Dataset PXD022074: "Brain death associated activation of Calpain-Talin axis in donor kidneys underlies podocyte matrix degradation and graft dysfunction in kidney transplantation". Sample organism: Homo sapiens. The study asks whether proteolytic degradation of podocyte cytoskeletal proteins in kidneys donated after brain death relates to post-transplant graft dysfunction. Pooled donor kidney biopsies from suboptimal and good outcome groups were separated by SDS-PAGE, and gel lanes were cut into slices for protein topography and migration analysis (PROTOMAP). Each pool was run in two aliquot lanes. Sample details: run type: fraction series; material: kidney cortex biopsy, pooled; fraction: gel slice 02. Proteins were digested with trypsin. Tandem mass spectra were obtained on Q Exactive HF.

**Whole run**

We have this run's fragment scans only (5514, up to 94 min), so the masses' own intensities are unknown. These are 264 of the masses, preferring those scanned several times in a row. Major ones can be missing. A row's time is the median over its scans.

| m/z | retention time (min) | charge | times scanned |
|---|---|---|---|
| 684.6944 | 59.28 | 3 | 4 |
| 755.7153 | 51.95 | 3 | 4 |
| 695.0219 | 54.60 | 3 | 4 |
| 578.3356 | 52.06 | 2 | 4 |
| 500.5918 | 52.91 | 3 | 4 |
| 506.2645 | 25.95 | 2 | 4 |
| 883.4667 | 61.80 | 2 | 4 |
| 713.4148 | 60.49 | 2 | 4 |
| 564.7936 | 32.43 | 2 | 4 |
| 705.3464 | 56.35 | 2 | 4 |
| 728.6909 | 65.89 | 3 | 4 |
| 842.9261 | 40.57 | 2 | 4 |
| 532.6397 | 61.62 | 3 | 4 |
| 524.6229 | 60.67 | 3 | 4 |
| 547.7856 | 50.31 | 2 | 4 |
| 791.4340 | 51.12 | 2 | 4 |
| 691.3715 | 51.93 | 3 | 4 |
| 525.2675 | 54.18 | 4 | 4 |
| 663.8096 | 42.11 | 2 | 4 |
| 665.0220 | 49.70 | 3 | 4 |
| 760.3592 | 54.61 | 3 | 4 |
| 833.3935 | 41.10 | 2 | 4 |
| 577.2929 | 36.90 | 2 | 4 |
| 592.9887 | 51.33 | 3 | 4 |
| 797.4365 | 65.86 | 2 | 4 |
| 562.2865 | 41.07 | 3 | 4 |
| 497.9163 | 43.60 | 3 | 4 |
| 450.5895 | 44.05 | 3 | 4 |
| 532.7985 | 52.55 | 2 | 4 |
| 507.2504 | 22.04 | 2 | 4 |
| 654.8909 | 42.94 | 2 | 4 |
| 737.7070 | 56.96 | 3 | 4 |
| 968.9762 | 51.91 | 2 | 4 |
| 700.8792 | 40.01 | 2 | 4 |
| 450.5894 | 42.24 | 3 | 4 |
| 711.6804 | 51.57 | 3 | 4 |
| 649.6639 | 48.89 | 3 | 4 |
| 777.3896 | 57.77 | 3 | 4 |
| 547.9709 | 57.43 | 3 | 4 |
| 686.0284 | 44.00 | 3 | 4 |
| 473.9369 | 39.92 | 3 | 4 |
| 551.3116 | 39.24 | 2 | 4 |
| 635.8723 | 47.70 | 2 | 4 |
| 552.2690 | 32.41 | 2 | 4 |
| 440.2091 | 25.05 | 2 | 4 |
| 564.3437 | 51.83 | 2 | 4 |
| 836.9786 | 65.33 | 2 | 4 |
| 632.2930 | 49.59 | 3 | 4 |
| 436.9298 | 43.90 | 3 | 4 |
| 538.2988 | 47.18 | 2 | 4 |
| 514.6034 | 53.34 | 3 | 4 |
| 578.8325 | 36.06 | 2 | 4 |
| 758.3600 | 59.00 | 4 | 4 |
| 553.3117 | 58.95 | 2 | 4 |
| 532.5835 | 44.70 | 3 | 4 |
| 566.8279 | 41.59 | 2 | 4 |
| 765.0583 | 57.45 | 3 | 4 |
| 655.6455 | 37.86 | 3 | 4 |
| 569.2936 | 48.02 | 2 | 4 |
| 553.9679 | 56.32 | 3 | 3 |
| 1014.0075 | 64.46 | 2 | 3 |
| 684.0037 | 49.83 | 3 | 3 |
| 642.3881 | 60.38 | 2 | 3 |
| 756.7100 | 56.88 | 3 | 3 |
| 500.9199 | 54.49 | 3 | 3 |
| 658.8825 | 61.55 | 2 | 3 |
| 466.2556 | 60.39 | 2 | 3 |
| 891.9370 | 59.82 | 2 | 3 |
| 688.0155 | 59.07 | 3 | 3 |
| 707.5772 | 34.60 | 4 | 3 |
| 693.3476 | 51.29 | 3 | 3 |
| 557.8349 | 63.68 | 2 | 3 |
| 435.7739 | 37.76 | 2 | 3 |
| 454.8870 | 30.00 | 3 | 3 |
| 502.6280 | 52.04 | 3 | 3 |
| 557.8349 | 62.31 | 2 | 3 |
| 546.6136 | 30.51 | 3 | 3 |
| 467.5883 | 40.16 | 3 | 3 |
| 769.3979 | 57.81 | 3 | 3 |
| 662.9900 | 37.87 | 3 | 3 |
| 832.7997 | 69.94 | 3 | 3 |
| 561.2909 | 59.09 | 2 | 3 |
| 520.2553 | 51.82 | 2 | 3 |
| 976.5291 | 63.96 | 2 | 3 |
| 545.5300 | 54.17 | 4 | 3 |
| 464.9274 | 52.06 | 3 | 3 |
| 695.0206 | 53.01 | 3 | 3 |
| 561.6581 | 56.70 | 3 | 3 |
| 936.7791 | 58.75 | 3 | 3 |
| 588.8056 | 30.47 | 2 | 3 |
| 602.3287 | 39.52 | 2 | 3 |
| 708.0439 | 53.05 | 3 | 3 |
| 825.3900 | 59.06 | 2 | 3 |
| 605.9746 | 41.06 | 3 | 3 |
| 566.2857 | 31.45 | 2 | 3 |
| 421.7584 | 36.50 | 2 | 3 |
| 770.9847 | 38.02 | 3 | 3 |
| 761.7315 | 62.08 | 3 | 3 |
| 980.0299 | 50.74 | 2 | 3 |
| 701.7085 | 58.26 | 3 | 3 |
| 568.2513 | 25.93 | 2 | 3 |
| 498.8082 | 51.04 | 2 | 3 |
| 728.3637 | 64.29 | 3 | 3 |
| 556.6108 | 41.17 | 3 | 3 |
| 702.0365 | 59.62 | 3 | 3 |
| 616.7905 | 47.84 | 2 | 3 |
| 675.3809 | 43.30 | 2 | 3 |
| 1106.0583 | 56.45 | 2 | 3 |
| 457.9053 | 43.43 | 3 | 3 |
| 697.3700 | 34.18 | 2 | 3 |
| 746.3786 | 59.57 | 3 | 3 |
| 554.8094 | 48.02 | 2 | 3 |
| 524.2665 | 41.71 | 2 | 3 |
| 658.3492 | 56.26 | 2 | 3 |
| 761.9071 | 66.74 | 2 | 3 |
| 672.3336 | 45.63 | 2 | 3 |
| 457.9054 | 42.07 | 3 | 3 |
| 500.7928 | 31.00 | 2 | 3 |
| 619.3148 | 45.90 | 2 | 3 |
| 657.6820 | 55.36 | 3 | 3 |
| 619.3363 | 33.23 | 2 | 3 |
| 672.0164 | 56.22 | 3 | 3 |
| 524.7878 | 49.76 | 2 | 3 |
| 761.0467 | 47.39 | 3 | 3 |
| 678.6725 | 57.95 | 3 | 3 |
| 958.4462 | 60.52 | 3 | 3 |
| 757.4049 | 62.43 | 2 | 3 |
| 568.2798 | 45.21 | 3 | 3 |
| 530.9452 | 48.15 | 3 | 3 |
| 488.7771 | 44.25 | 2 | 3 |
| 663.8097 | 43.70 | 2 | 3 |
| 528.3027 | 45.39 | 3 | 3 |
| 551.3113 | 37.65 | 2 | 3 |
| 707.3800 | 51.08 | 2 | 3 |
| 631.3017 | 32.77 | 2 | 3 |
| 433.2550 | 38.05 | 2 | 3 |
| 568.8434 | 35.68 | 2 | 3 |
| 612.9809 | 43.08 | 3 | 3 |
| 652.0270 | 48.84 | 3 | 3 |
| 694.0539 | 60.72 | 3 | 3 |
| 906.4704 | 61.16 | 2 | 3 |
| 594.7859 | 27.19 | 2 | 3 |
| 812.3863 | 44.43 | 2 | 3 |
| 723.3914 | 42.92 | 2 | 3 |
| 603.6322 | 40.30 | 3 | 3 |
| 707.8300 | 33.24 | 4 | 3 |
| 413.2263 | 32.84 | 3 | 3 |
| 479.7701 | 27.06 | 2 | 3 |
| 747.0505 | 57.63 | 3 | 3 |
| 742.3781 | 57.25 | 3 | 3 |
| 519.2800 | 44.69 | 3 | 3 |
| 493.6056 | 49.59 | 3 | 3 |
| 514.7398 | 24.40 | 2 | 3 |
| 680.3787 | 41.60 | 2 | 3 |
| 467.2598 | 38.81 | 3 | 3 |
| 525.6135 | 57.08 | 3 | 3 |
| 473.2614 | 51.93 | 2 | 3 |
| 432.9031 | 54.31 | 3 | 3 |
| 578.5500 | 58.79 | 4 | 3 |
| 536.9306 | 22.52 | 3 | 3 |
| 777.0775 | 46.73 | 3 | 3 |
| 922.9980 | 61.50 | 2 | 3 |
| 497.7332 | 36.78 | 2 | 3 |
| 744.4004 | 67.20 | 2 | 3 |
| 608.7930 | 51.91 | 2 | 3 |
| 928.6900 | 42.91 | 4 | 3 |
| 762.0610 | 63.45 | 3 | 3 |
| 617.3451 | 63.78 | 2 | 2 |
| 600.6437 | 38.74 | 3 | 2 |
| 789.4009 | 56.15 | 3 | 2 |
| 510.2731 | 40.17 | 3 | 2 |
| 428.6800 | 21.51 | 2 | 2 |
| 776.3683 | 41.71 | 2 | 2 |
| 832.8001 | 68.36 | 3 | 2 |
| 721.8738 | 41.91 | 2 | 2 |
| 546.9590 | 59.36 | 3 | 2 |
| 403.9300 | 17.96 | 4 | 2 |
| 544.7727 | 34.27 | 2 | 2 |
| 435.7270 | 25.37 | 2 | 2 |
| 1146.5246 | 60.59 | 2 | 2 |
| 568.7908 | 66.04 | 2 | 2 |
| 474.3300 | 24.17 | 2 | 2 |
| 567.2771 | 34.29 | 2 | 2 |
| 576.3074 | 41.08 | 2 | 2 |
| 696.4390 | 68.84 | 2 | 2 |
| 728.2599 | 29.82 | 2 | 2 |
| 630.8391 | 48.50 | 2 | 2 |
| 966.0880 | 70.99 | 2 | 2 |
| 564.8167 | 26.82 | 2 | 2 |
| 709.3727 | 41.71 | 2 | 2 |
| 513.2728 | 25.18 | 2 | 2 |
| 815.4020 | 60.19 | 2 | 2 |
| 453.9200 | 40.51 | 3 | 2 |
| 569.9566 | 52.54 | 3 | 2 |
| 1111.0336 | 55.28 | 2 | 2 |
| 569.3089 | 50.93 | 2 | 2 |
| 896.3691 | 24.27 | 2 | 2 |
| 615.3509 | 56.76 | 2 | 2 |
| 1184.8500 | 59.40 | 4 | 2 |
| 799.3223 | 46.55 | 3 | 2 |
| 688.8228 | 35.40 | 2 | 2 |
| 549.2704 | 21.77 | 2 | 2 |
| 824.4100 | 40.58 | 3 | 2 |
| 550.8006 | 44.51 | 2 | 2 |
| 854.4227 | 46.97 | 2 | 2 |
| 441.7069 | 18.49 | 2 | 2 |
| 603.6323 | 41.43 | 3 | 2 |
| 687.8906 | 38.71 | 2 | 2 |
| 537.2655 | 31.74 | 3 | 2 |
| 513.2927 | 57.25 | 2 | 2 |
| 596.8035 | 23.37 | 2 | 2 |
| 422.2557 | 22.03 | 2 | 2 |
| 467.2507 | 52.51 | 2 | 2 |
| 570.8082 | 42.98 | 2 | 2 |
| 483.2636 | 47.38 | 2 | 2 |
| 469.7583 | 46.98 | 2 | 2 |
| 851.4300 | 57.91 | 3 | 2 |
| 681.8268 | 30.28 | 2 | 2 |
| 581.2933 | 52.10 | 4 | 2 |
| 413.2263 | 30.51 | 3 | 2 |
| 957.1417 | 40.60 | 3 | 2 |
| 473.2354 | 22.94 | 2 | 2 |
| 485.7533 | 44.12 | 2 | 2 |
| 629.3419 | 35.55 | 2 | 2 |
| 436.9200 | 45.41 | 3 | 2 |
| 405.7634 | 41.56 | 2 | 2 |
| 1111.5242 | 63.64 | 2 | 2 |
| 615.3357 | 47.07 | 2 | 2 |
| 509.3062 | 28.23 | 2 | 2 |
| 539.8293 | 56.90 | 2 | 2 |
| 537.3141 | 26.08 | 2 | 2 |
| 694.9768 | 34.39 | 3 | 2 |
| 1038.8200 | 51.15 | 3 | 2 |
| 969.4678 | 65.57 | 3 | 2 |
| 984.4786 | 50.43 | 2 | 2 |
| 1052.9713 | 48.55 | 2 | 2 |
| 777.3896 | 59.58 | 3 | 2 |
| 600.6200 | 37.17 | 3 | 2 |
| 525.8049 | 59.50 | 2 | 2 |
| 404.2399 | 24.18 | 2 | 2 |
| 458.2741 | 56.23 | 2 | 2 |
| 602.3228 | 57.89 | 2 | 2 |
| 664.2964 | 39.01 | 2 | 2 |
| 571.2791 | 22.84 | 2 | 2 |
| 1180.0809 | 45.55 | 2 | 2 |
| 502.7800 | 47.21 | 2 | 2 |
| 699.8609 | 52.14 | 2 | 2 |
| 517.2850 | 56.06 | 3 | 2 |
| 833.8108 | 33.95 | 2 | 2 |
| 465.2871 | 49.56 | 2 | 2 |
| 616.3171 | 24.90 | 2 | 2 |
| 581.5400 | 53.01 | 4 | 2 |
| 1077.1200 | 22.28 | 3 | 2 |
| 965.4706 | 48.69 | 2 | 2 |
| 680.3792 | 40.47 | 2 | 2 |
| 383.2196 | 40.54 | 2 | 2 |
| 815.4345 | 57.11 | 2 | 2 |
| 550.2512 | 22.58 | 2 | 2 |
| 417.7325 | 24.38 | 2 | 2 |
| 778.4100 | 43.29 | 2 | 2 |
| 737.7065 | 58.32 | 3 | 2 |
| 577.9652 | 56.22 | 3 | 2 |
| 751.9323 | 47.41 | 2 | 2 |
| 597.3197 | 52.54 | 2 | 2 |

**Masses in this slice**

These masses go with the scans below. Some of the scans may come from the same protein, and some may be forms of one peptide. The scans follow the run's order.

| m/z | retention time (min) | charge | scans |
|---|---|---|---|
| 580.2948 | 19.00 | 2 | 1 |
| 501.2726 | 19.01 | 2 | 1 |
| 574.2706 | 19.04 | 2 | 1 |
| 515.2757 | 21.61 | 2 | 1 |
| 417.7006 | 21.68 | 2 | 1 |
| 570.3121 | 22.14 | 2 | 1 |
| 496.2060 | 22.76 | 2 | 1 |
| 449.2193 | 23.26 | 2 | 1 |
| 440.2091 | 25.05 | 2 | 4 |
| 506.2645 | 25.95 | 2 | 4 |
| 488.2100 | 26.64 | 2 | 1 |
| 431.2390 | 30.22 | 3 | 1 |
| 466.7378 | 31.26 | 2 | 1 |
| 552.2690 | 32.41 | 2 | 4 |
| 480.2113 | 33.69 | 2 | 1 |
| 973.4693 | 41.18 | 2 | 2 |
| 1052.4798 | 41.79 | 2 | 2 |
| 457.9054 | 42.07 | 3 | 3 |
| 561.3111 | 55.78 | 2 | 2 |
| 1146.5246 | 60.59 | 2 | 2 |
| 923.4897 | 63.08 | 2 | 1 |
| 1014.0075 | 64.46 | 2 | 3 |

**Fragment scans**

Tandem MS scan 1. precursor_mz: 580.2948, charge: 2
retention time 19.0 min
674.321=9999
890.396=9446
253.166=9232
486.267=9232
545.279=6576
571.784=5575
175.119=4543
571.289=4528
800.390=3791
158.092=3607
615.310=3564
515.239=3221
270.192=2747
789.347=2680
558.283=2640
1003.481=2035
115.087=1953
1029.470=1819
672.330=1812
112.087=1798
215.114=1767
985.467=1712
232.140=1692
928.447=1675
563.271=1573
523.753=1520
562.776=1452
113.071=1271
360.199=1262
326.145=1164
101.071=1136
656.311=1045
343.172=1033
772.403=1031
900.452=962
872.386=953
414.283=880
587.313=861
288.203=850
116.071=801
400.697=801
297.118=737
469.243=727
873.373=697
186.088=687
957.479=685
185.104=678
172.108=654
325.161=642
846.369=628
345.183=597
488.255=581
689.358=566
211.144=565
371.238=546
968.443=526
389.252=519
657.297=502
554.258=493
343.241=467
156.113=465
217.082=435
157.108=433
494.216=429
Fragment assignments: 101.07 imm(Q); 112.09 imm(R-NH3); 157.11 y1-H2O; 158.09 y1-NH3; 175.12 y1; 186.09 int. GQ; 215.11 y2-NH3; 217.08 int. TD; 232.14 y2; 253.17 b2-NH3; 270.19 b2; 343.17 y3-NH3; 343.24 a3; 360.20 y3; 371.24 b3; 400.70 b7++; 469.24 b4-NH3; 486.27 b4; 488.26 y4; 515.24 y9-NH3++; 523.75 y9++; 545.28 y5; 571.29 parent-H2O++; 571.78 parent-NH3++; 587.31 a5; 615.31 b5; 656.31 y6-H2O; 657.30 y6-NH3; 672.33 b6; 674.32 y6; 789.35 y7; 800.39 b7; 872.39 y8-H2O; 873.37 y8-NH3; 890.40 y8; 900.45 a8; 928.45 b8; 957.48 a9; 968.44 b9-NH3; 985.47 b9; 1029.47 y9-NH3
Candidate sequences:
  LRTDEGQQGR, 0.99
Protein: Cubilin (CUBN, O60494)

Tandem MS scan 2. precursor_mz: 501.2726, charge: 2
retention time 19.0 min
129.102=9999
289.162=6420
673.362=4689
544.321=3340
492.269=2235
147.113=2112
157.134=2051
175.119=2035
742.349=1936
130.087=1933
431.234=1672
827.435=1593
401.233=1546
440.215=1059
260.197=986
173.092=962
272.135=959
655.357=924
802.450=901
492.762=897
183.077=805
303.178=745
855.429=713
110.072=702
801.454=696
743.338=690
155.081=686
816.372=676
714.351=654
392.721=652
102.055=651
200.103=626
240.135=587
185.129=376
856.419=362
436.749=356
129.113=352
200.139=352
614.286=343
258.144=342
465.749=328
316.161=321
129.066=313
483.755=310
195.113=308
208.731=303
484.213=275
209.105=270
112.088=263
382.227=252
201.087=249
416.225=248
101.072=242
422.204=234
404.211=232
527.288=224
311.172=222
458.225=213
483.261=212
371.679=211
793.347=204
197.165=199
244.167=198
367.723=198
Fragment assignments: 101.07 imm(Q); 102.06 a1; 112.09 imm(R-NH3); 129.11 imm(R); 173.09 a2; 175.12 y1; 183.08 b2-H2O; 201.09 b2; 303.18 y2; 311.17 b3-H2O; 392.72 y6-NH3++; 401.23 y6++; 431.23 y3; 436.75 y7++; 440.22 b4-H2O; 458.23 b4; 492.27 parent-H2O++; 492.76 parent-NH3++; 527.29 y4-NH3; 544.32 y4; 655.36 y5-H2O; 673.36 y5; 801.45 y6; 827.44 b7
Candidate sequences:
  EAKELQQR, 0.99
Protein: Plectin (PLEC, Q15149)

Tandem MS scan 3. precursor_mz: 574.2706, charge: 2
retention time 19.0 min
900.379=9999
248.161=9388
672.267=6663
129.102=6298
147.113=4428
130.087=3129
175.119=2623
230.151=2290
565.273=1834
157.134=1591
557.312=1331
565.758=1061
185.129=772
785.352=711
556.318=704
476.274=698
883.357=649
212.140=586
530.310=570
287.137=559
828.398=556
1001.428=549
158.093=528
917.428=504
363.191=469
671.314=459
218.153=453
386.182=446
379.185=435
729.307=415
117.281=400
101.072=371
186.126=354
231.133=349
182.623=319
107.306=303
Fragment assignments: 129.10 y1-H2O; 130.09 y1-NH3; 147.11 y1; 230.15 y2-H2O; 231.13 y2-NH3; 248.16 y2; 363.19 y3; 386.18 b3; 476.27 y4; 565.27 parent-H2O++; 565.76 parent-NH3++; 672.27 b6; 785.35 b7; 883.36 b8-NH3; 900.38 b8; 1001.43 b9
Candidate sequences:
  NDRGNDLDTK, 0.99
Protein: Lipopolysaccharide-responsive and beige-like anchor protein (LRBA, P50851)

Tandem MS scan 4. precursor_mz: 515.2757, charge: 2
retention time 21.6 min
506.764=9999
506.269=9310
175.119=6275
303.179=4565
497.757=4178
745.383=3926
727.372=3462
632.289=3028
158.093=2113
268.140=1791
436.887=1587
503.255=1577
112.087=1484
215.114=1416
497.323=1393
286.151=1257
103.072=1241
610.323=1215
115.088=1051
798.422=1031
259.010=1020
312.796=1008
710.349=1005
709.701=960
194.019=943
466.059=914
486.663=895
Fragment assignments: 112.09 imm(R-NH3); 158.09 y1-NH3; 175.12 y1; 215.11 y2-NH3; 268.14 b2-NH3; 286.15 y3-NH3; 303.18 y3; 503.26 y5; 506.27 parent-H2O++; 506.76 parent-NH3++; 632.29 y6; 710.35 b6-NH3; 727.37 b6; 745.38 y7; 798.42 b7
Candidate sequences:
  QRLEAEAGR, 0.99
Protein: Plectin (PLEC, Q15149)

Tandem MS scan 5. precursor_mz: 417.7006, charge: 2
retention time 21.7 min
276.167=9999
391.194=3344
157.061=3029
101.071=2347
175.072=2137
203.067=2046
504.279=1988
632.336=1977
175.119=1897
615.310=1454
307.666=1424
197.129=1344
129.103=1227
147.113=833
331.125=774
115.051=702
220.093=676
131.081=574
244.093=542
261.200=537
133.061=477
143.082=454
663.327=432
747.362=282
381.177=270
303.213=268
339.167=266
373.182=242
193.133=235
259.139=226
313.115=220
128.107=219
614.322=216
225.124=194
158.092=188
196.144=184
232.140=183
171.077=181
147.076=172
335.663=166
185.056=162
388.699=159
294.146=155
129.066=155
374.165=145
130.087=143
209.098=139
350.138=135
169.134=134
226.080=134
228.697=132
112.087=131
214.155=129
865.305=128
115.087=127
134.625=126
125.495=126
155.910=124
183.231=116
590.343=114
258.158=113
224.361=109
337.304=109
Fragment assignments: 101.07 imm(Q); 112.09 imm(R-NH3); 158.09 y1-NH3; 175.07 a2; 175.12 y1; 185.06 b2-H2O; 203.07 b2; 244.09 int. DQ; 258.16 y2-H2O; 259.14 y2-NH3; 276.17 y2; 307.67 y5-H2O++; 313.12 b3-H2O; 331.13 b3; 373.18 y3-H2O; 374.17 y3-NH3; 391.19 y3; 504.28 y4; 614.32 y5-H2O; 615.31 y5-NH3; 632.34 y5; 747.36 y6
Candidate sequences:
  SDQIDTR, 0.99
Protein: Cubilin (CUBN, O60494)

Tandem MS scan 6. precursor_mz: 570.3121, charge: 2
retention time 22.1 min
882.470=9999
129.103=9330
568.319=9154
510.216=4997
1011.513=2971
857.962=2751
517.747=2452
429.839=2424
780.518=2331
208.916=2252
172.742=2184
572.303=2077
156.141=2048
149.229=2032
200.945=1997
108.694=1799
Fragment assignments: 568.32 y5; 572.30 b6; 882.47 y9; 1011.51 y10
Candidate sequences:
  KEGGSLPPQAR, 0.90
Protein: Basement membrane-specific heparan sulfate proteoglycan core protein (HSPG2, P98160)

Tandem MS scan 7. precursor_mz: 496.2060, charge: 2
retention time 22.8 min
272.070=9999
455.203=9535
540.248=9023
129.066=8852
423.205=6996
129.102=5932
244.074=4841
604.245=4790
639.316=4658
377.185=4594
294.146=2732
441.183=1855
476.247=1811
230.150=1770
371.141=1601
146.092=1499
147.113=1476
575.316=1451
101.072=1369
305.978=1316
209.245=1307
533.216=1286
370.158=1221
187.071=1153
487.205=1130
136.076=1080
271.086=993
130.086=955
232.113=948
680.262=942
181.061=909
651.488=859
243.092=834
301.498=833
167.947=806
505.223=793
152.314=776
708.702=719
Fragment assignments: 101.07 a1; 129.10 y1-H2O; 130.09 y1-NH3; 136.08 imm(Y); 147.11 y1; 230.15 y2-CH4SO; 271.09 b2-H2O; 272.07 b2-NH3; 294.15 y2; 370.16 b3-H2O; 371.14 b3-NH3; 377.19 y3-CH4SO; 441.18 y3; 487.21 parent-H2O++; 533.22 b4-H2O; 540.25 y4-CH4SO; 604.25 y4; 639.32 y5-CH4SO; 680.26 b5-H2O
Candidate sequences:
  QC(cam)VYM(ox)M(ox)K, 0.99
Protein: Cubilin (CUBN, O60494)

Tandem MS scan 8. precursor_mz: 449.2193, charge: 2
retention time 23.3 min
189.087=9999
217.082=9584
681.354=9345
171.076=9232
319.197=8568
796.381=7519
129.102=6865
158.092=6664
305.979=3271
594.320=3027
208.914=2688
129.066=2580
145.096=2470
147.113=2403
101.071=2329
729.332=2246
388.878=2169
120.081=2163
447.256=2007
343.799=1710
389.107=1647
Fragment assignments: 101.07 imm(Q); 120.08 imm(F); 129.10 y1-H2O; 147.11 y1; 189.09 a2; 217.08 b2; 319.20 y3; 447.26 y4; 594.32 y5; 681.35 y6; 796.38 y7
Candidate sequences:
  TDSFQTAK, 0.99
Protein: Cubilin (CUBN, O60494)

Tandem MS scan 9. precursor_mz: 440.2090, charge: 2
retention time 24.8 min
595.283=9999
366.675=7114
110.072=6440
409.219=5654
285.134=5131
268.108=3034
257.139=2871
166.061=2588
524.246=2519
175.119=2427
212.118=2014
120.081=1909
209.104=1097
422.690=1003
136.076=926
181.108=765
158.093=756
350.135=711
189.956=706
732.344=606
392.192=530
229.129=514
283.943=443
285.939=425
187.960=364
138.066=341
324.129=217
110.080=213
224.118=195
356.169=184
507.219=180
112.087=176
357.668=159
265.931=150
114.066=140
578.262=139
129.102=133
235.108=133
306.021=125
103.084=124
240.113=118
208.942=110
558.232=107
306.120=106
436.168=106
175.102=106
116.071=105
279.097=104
Fragment assignments: 110.07 imm(H); 112.09 imm(R-NH3); 120.08 imm(F); 136.08 imm(Y); 158.09 y1-NH3; 175.12 y1; 181.11 int. HA-CO; 209.10 int. HA; 229.13 y2-NH3; 235.11 int. YA; 257.14 a2; 279.10 int. DY; 285.13 b2; 324.13 int. HAD; 350.14 int. ADY; 356.17 b3; 357.67 y6-H2O++; 366.68 y6++; 392.19 y3-NH3; 409.22 y3; 507.22 y4-NH3; 524.25 y4; 578.26 y5-NH3; 595.28 y5; 732.34 y6
Candidate sequences:
  FHADYAR, 0.99
Protein: Cubilin (CUBN, O60494)

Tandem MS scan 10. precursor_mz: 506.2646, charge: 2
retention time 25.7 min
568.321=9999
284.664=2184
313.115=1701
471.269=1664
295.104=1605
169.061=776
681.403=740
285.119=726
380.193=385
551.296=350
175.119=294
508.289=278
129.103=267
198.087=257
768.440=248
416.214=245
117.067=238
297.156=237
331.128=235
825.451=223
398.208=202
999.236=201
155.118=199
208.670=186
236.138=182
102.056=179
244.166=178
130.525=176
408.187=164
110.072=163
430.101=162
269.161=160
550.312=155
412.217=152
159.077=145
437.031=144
Fragment assignments: 102.06 a1; 159.08 a2; 169.06 b2-H2O; 175.12 y1; 284.66 y5++; 297.16 int. PQA; 313.12 b4-H2O; 331.13 b4; 471.27 y4; 551.30 y5-NH3; 568.32 y5; 681.40 y6; 768.44 y7; 825.45 y8
Candidate sequences:
  EGGSLPPQAR, 0.99
Protein: Basement membrane-specific heparan sulfate proteoglycan core protein (HSPG2, P98160)

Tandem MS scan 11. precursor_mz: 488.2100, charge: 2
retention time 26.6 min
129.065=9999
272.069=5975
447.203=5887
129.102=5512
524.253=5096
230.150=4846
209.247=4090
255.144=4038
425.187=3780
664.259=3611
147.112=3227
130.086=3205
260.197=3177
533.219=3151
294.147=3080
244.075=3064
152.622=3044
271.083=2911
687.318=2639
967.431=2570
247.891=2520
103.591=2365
Against scan 7, the neutral mass is about 15.99 Da lighter. Shared peaks include scan 7's y1 and y2. Moved by the same mass: scan 7's y3 to 425.19.
Fragment assignments: 129.10 y1-H2O; 130.09 y1-NH3; 147.11 y1; 230.15 y2-CH4SO; 271.08 b2-H2O; 272.07 b2-NH3; 294.15 y2; 425.19 y3; 524.25 y4-CH4SO; 533.22 b4-H2O; 664.26 b5-H2O; 687.32 y5
Candidate sequences:
  QC(cam)VYMM(ox)K, 0.95
Protein: Cubilin (CUBN, O60494)

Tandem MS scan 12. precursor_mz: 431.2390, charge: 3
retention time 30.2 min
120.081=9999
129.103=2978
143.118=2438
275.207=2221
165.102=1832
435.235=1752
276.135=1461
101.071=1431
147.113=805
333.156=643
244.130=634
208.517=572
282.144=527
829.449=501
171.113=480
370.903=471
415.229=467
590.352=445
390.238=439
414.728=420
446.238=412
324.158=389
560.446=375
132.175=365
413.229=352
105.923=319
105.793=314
Fragment assignments: 101.07 imm(Q); 120.08 imm(F); 129.10 y1-H2O; 143.12 int. GL-CO; 147.11 y1; 171.11 int. GL; 244.13 int. DK; 275.21 y2; 276.14 b2; 333.16 b3; 390.24 y3; 414.73 y7-H2O++; 415.23 y7-NH3++; 446.24 b4; 590.35 y5; 829.45 y7-NH3
Candidate sequences:
  FQGLQQTVDKK, 0.99
Protein: Cubilin (CUBN, O60494)

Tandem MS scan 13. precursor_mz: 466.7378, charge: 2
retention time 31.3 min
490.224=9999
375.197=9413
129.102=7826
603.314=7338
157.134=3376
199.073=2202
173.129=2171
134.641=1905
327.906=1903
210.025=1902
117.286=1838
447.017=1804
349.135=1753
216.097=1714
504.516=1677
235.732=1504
Fragment assignments: 129.10 y1-H2O; 199.07 b2-H2O; 375.20 y4; 490.22 y5; 603.31 y6
Candidate sequences:
  ESLLDGGNK, 0.90
Protein: Agrin (AGRN, O00468)

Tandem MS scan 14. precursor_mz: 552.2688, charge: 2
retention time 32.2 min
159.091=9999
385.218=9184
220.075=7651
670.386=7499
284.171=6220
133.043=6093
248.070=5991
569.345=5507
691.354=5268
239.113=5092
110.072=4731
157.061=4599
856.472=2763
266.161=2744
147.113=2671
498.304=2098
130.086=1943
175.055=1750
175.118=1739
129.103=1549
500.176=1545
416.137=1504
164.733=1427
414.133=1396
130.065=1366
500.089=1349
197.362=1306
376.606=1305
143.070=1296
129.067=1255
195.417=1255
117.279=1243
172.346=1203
Fragment assignments: 110.07 imm(H); 129.10 y1-H2O; 130.09 y1-NH3; 133.04 a1; 147.11 y1; 159.09 imm(W); 220.08 a2; 239.11 int. TH; 248.07 b2; 266.16 y2-H2O; 284.17 y2; 385.22 y3; 416.14 b3-H2O; 498.30 y4; 569.35 y5; 670.39 y6; 856.47 y7
Candidate sequences:
  C(cam)SWTAITHK, 0.99
Protein: Cubilin (CUBN, O60494)

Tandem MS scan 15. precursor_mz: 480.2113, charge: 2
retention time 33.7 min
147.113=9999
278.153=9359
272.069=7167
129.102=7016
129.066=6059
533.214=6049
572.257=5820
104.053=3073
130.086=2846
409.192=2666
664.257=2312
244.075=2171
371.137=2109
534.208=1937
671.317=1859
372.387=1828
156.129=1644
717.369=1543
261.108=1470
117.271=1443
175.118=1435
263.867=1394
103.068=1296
Against scan 11, this peptide measures about 16.00 Da lighter. Shared peaks include that scan's y1. Moved by the same mass: that scan's y2 to 278.15, y3 to 409.19, y5 to 671.32.
Fragment assignments: 104.05 imm(M); 129.10 y1-H2O; 130.09 y1-NH3; 147.11 y1; 272.07 b2-NH3; 278.15 y2; 371.14 b3-NH3; 409.19 y3; 533.21 b4-H2O; 534.21 b4-NH3; 572.26 y4; 664.26 b5-H2O; 671.32 y5
Candidate sequences:
  QC(cam)VYMMK, 0.99
Protein: Cubilin (CUBN, O60494)

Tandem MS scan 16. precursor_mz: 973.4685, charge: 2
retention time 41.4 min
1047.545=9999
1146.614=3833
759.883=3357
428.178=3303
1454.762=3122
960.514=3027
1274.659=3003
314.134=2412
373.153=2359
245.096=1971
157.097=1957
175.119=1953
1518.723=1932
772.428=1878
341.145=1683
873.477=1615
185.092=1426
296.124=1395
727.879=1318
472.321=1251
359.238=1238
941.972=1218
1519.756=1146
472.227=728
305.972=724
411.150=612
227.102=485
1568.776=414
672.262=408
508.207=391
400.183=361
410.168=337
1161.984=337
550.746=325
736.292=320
Fragment assignments: 157.10 a2; 175.12 y1; 185.09 b2; 227.10 int. PE; 245.10 int. PM(ox); 296.12 b3-H2O; 314.13 b3; 341.15 int. PEN; 359.24 y3; 373.15 int. PM(ox)Q; 400.18 a4; 410.17 b4-H2O; 411.15 b4-NH3; 428.18 b4; 472.32 y4; 508.21 b5-NH3; 672.26 b6; 727.88 y14-CH4SO++; 759.88 y14++; 772.43 y7; 873.48 y8; 960.51 y9; 1047.55 y10; 1146.61 y11; 1274.66 y12; 1454.76 y14-CH4SO
Candidate sequences:
  SPENPM(ox)QVSSTGNELAIR, 0.99
Protein: Cubilin (CUBN, O60494)

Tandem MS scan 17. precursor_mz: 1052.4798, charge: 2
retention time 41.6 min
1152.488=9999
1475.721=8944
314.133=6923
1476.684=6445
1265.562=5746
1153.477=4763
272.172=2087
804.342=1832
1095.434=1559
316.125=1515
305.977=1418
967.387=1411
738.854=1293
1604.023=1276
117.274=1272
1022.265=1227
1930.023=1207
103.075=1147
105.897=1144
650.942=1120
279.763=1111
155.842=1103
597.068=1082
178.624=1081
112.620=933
Fragment assignments: 272.17 y2; 314.13 int. SPE; 316.13 b4; 804.34 y7; 1152.49 y10; 1265.56 y11; 1475.72 y13
Candidate sequences:
  NGGSPESPIIGQYC(cam)GNSNPR, 0.90
Protein: Cubilin (CUBN, O60494)

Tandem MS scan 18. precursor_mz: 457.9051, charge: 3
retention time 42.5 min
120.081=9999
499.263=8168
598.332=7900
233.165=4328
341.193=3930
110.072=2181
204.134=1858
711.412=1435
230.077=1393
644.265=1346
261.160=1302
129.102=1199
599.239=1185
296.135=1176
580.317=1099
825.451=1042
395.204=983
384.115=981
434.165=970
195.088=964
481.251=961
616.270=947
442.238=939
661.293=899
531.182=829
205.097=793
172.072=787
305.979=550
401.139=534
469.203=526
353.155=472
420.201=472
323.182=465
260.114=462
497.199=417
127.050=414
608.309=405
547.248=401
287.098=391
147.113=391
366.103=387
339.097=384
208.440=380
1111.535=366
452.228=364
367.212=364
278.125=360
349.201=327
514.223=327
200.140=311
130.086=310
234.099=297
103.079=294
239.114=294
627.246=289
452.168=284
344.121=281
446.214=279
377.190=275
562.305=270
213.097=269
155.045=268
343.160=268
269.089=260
Fragment assignments: 110.07 imm(H); 120.08 imm(F); 129.10 y1-H2O; 130.09 y1-NH3; 147.11 y1; 172.07 int. GN; 195.09 int. HG; 204.13 y2; 205.10 int. FG; 230.08 int. ND; 233.17 a2; 239.11 int. TH; 261.16 b2; 278.13 int. GTH-H2O; 287.10 int. GND; 296.14 int. GTH; 323.18 y3-H2O; 341.19 y3; 343.16 int. DNI; 344.12 int. NDN; 353.16 int. GTHG; 395.20 int. VGTH; 401.14 int. GNDN; 434.17 int. FGND; 442.24 y4; 452.23 parent-NH3+++; 481.25 y5-H2O; 499.26 y5; 547.25 b5; 580.32 y6-H2O; 598.33 y6; 644.27 b6-NH3; 661.29 b6; 711.41 y7; 825.45 y8; 1111.54 y11
Candidate sequences:
  IFGNDNIVGTHGK, 0.99
Protein: Cubilin (CUBN, O60494)

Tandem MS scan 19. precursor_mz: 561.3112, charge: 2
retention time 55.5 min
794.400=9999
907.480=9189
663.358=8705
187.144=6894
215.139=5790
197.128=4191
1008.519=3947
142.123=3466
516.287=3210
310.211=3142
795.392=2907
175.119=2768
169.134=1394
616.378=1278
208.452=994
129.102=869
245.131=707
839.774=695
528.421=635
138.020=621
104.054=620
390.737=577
Fragment assignments: 104.05 imm(M); 175.12 y1; 187.14 a2; 197.13 b2-H2O; 215.14 b2; 245.13 int. LM; 310.21 b3-H2O; 516.29 y4; 663.36 y5; 794.40 y6; 907.48 y7; 1008.52 y8
Candidate sequences:
  ITLMFNNLR, 0.99
Protein: Cubilin (CUBN, O60494)

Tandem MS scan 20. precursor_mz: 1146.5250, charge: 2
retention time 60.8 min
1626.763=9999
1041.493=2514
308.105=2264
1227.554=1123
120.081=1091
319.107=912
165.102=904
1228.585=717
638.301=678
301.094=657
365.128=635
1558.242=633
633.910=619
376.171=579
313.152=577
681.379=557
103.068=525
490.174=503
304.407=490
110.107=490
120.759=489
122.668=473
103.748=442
Fragment assignments: 120.08 imm(F); 301.09 int. C(cam)GT-H2O; 308.11 b2; 319.11 int. C(cam)GT; 365.13 b3; 681.38 y5; 1041.49 y9; 1626.76 y14
Candidate sequences:
  FC(cam)GTSLPSSQWSSGEVMYLR, 0.90
Protein: Cubilin (CUBN, O60494)

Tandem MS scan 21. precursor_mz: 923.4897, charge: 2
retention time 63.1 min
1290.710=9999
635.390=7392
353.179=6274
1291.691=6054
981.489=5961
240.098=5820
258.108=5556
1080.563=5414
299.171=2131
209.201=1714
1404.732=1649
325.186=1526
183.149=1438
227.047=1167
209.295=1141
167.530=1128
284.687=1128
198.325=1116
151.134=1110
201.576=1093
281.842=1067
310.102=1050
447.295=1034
Fragment assignments: 240.10 b2-H2O; 258.11 b2; 299.17 int. LAN; 325.19 int. NPI; 353.18 b3-H2O; 635.39 y5; 981.49 y9; 1080.56 y10; 1290.71 y12; 1404.73 y13
Candidate sequences:
  EQLANPIVSSGN(deam)SLFLR, 0.90
Protein: Cubilin (CUBN, O60494)

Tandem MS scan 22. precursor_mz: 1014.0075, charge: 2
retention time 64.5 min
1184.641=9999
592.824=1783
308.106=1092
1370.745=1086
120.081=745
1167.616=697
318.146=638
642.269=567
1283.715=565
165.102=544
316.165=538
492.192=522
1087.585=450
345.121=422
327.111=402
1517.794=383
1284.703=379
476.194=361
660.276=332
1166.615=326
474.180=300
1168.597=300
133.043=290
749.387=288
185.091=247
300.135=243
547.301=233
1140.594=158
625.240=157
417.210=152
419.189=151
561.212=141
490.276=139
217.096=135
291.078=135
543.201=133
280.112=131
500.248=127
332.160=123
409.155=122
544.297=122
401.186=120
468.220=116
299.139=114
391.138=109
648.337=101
Fragment assignments: 120.08 imm(F); 133.04 imm(C(cam)); 280.11 a2; 308.11 b2; 316.17 int. PFA; 391.14 b3-H2O; 409.16 b3; 490.28 y4; 492.19 b4-H2O; 544.30 y10++; 547.30 y5; 592.82 y11++; 648.34 y6; 749.39 y7; 1087.59 y10; 1166.62 y11-H2O; 1167.62 y11-NH3; 1184.64 y11; 1283.72 y12; 1370.75 y13; 1517.79 y14
Candidate sequences:
  FC(cam)TTFSVPPLQTTGPFAR, 0.99
Protein: Cubilin (CUBN, O60494)

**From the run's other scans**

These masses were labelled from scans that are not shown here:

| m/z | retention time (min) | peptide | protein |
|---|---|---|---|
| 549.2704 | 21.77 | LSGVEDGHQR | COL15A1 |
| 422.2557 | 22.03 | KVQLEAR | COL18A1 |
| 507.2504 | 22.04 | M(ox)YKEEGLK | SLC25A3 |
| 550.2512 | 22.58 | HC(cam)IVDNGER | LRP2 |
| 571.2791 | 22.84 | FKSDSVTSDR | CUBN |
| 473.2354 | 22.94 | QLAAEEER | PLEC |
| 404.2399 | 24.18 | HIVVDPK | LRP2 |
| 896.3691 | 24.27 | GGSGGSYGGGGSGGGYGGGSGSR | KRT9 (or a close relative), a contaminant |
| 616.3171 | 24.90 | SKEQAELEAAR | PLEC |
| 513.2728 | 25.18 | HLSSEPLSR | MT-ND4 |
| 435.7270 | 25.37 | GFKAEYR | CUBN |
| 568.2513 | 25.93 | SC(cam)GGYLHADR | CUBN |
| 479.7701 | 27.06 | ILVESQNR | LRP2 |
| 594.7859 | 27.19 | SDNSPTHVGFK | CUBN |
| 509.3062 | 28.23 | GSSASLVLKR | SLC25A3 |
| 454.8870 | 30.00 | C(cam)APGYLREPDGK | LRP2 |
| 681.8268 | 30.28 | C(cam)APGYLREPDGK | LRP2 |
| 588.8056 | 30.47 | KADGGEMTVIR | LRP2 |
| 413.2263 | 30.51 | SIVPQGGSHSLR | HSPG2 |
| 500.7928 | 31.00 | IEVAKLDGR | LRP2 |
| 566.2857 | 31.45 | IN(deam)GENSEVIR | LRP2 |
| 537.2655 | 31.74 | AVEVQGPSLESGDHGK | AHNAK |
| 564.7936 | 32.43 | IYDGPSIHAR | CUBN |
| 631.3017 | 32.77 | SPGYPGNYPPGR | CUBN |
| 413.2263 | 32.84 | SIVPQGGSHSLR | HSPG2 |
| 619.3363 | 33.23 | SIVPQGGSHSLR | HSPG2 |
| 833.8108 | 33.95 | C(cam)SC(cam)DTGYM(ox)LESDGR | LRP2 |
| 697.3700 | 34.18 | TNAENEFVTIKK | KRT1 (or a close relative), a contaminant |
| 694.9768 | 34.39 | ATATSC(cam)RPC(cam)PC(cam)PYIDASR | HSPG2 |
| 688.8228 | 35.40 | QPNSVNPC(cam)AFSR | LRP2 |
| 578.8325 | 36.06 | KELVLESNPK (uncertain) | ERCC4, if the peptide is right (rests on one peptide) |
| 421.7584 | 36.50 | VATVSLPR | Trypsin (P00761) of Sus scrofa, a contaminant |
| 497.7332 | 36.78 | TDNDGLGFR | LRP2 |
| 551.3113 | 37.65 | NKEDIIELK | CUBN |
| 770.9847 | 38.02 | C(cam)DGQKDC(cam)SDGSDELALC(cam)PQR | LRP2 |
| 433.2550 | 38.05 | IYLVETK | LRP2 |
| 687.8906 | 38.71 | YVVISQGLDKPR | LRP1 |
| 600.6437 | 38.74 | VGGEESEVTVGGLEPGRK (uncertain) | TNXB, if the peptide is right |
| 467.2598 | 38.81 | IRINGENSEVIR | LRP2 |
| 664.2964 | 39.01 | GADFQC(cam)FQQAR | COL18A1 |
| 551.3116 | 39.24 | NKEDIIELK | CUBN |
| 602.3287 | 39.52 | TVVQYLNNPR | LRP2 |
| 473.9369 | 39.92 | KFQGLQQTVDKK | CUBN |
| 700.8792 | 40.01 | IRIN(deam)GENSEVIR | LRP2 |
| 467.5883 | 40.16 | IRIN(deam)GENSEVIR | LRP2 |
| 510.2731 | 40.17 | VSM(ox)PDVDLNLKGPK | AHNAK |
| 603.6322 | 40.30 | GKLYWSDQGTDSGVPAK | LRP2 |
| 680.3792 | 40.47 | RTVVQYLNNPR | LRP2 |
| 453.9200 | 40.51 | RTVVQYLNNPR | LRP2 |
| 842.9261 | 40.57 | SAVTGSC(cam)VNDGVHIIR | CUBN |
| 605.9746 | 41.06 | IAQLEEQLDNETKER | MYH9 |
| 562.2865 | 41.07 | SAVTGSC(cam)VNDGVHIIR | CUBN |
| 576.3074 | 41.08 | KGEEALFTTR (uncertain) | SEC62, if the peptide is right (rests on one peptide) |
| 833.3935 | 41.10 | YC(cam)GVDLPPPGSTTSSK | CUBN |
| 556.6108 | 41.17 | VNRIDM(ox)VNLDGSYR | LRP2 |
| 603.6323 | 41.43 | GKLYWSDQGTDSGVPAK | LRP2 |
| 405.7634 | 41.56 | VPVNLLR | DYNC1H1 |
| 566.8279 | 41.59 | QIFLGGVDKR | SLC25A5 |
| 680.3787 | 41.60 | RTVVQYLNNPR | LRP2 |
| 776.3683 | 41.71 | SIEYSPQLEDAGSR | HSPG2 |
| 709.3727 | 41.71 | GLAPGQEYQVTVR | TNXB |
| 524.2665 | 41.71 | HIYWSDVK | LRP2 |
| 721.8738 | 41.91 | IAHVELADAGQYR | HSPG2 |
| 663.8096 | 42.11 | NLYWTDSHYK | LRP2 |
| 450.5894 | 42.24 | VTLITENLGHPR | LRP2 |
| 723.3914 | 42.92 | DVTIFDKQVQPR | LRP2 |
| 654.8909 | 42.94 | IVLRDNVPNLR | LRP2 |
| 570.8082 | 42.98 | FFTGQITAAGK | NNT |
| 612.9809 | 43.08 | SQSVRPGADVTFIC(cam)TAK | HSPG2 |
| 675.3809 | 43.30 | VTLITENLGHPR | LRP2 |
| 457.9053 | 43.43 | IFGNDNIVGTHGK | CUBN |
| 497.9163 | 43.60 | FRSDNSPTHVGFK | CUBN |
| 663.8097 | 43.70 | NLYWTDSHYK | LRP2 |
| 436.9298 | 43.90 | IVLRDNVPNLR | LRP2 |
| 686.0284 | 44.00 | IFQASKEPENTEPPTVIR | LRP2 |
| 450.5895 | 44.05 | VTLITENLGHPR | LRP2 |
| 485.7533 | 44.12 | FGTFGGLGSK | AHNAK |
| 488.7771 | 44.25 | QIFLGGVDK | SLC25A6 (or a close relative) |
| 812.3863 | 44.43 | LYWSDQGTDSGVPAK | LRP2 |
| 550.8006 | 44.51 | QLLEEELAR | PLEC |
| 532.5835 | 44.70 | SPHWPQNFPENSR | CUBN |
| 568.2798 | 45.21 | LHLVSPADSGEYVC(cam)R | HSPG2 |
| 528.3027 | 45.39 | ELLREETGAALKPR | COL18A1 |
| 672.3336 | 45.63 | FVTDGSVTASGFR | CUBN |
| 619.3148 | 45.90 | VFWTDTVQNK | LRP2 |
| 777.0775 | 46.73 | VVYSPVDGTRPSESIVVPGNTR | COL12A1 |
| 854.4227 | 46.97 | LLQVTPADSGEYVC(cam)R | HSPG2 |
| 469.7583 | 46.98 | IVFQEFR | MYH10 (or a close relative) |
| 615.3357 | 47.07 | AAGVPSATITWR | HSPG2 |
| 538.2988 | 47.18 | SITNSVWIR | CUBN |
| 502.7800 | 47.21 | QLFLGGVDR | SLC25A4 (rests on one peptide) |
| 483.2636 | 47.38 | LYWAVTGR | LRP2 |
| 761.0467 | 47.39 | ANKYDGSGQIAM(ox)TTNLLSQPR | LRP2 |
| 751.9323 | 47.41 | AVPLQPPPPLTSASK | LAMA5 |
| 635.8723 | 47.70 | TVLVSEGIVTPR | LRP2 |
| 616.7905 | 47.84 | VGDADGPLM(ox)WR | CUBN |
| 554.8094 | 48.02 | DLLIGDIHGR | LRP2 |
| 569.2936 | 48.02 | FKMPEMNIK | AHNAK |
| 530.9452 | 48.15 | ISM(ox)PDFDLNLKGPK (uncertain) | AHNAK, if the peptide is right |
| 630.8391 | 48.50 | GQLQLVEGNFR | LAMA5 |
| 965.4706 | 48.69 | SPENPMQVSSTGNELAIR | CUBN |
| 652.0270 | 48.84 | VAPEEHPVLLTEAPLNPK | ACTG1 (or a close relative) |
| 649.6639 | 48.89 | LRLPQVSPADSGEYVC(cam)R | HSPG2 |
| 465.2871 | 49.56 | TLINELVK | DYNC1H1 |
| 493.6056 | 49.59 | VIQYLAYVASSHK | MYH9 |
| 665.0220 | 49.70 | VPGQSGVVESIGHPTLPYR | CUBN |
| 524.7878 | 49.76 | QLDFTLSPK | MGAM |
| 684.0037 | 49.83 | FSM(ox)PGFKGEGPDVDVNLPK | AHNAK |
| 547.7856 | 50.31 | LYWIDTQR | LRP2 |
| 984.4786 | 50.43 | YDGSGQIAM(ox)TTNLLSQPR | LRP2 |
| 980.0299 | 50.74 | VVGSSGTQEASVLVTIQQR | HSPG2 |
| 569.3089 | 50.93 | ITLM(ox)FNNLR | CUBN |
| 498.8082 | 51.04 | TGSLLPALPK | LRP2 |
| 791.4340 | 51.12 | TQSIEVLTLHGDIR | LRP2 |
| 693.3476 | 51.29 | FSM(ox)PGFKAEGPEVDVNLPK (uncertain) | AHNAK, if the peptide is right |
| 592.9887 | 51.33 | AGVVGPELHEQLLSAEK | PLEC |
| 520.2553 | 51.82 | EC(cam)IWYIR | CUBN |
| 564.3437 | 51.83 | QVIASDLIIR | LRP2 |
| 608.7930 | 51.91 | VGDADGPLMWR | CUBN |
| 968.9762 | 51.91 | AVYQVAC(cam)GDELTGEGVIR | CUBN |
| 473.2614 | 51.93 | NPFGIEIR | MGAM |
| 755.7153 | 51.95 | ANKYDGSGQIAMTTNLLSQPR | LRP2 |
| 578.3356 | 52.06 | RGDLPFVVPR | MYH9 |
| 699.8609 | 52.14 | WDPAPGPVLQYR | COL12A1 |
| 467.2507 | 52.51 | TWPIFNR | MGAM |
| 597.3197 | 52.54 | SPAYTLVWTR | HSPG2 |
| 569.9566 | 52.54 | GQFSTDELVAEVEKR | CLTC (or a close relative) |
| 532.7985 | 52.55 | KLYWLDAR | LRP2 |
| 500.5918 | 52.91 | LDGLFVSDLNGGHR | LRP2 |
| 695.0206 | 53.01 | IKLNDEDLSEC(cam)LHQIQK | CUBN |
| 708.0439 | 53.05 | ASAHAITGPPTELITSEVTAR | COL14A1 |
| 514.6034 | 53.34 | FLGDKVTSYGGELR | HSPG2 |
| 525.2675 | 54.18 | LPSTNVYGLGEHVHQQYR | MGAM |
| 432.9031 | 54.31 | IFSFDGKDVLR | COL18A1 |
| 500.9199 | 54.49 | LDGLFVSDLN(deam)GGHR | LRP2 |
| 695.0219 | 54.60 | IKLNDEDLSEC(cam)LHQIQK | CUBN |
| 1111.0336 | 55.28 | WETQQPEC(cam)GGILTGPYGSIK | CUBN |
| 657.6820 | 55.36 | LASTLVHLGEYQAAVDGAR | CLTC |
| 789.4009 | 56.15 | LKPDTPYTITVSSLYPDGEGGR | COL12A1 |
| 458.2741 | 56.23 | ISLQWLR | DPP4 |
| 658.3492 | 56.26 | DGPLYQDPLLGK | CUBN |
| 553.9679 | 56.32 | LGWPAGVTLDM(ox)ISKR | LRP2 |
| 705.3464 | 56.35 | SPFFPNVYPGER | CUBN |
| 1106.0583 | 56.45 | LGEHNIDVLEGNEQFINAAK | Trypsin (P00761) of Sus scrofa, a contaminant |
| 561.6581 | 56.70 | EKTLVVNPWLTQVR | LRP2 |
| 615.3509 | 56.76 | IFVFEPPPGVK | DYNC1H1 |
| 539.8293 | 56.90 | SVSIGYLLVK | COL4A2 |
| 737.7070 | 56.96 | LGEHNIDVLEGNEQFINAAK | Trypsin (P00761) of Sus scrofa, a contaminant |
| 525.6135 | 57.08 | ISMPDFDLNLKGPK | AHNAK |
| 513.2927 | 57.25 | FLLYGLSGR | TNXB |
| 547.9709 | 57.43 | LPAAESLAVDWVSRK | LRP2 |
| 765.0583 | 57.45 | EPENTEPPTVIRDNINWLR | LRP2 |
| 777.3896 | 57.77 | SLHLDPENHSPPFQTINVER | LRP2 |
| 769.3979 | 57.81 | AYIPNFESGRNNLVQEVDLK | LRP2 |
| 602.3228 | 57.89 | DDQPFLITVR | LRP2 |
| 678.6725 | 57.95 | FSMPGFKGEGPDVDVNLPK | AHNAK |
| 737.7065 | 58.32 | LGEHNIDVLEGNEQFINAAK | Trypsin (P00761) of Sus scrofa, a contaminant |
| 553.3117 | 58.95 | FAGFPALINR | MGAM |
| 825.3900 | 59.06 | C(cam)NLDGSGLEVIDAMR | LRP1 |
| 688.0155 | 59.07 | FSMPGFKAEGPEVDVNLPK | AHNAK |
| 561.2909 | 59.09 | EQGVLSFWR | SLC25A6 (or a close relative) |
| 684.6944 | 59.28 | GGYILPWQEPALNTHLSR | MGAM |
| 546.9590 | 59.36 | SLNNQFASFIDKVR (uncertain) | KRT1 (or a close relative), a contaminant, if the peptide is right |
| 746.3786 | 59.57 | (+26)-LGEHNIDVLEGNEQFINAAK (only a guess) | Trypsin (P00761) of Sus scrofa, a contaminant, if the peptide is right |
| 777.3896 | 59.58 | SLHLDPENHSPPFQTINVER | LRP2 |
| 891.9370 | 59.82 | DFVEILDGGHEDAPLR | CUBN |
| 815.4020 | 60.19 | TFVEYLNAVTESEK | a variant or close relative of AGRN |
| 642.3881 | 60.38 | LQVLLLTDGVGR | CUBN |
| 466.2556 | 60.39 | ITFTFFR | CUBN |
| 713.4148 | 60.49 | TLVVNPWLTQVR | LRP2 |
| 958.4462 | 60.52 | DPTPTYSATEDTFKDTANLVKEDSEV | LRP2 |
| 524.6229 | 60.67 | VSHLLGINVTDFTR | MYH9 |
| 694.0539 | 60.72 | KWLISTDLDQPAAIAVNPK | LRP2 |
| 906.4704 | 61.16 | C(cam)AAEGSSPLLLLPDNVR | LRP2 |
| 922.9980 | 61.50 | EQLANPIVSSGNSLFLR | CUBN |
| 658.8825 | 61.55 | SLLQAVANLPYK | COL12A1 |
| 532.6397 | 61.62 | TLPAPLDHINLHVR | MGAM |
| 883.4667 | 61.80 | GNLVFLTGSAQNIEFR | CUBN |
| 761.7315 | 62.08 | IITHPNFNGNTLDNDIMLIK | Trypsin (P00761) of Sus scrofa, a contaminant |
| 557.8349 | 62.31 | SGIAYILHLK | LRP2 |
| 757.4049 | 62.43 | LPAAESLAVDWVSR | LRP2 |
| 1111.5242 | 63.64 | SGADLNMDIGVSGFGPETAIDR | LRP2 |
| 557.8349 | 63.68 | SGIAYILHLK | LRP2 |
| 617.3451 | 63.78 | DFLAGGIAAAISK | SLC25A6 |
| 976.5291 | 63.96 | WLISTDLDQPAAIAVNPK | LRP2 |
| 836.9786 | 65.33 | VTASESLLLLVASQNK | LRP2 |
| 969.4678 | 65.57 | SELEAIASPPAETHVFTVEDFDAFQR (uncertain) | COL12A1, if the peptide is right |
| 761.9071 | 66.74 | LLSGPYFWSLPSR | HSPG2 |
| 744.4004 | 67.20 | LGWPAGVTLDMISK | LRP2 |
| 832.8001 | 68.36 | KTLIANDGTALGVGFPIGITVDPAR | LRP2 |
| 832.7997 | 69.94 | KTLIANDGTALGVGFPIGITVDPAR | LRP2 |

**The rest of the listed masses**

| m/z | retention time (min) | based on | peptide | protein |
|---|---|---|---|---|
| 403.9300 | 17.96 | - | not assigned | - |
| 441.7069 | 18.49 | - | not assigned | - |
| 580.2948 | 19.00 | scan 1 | LRTDEGQQGR | CUBN |
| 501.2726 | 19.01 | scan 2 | EAKELQQR | PLEC |
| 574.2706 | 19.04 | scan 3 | NDRGNDLDTK | LRBA |
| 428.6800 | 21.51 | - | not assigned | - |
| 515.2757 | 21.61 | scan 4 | QRLEAEAGR | PLEC |
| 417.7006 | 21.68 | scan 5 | SDQIDTR | CUBN |
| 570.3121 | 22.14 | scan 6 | KEGGSLPPQAR | HSPG2 |
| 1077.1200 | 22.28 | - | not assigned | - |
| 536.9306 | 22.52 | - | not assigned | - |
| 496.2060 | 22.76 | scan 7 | QC(cam)VYM(ox)M(ox)K | CUBN |
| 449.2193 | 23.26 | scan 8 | TDSFQTAK | CUBN |
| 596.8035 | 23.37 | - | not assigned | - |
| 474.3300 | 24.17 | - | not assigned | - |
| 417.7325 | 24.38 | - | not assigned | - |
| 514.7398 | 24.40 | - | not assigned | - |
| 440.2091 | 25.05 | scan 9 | FHADYAR | CUBN |
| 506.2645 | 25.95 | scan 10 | EGGSLPPQAR | HSPG2 |
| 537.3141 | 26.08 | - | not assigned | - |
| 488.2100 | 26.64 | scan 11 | QC(cam)VYMM(ox)K | CUBN |
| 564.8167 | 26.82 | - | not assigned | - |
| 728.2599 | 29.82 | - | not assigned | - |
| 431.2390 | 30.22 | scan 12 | FQGLQQTVDKK | CUBN |
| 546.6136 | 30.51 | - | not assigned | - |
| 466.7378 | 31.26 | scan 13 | ESLLDGGNK | AGRN |
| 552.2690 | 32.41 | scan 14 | C(cam)SWTAITHK | CUBN |
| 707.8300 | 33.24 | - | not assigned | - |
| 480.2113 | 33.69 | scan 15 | QC(cam)VYMMK | CUBN |
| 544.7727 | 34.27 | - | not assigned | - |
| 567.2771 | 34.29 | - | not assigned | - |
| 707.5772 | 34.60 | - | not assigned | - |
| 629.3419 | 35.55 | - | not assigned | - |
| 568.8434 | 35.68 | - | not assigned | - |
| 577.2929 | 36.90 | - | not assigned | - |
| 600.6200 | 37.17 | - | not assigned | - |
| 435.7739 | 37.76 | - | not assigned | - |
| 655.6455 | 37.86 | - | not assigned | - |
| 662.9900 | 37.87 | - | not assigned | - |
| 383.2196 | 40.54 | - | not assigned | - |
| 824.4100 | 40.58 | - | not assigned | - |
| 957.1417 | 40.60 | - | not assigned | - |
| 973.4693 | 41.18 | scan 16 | SPENPM(ox)QVSSTGNELAIR | CUBN |
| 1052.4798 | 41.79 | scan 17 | NGGSPESPIIGQYC(cam)GNSNPR | CUBN |
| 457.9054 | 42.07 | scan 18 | IFGNDNIVGTHGK | CUBN |
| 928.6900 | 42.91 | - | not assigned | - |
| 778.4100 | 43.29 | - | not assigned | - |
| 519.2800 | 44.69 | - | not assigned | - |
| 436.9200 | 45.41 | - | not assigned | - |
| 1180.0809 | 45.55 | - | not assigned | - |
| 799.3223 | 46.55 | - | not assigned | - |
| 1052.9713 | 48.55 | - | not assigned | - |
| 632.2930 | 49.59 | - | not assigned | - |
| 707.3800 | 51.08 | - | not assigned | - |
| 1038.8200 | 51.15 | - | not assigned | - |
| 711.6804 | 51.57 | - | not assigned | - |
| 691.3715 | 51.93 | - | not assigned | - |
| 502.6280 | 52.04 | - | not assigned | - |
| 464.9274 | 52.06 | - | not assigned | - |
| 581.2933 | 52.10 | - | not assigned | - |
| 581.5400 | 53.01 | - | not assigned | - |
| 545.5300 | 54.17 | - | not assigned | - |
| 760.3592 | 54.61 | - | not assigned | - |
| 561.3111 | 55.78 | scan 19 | ITLMFNNLR | CUBN |
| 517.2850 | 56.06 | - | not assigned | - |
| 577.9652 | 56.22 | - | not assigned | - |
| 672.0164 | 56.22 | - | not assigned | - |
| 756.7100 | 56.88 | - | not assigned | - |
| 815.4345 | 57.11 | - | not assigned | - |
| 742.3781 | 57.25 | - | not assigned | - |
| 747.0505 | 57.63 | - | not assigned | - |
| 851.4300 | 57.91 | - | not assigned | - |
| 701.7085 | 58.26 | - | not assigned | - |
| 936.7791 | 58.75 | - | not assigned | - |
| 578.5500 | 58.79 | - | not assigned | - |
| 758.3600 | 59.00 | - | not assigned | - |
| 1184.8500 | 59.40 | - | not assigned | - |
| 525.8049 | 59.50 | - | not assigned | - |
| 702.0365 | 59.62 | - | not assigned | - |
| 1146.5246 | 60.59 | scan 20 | FC(cam)GTSLPSSQWSSGEVMYLR | CUBN |
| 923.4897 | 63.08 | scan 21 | EQLANPIVSSGN(deam)SLFLR | CUBN |
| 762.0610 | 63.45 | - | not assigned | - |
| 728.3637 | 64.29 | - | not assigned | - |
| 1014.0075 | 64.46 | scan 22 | FC(cam)TTFSVPPLQTTGPFAR | CUBN |
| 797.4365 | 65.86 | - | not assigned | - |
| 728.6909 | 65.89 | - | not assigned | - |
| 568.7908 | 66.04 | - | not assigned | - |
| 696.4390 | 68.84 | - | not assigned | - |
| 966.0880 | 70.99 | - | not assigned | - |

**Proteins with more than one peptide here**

- Scans 1, 5, 7, 8, 9, 11, 12, 14, 15, 16, 17, 18, 19, 20, 21 and 22: 14 peptides of Cubilin (CUBN, O60494). These scans cover residues 124-134, 664-681, 733-739, 1145-1151, 1259-1268, 1470-1487, 1584-1600, 1850-1862, 2296-2315, 2490-2498, 2751-2770, 2831-2839, 3134-3141 and 3606-3612 of its 3623 residues.
- Scans 2 and 4: 2 peptides of Plectin (PLEC, Q15149). These scans cover residues 1526-1533 and 1924-1932 of its 4684 residues.
- Scans 6 and 10: 2 peptides of Basement membrane-specific heparan sulfate proteoglycan core protein (HSPG2, P98160). These scans cover residues 1991-2001 of its 4391 residues.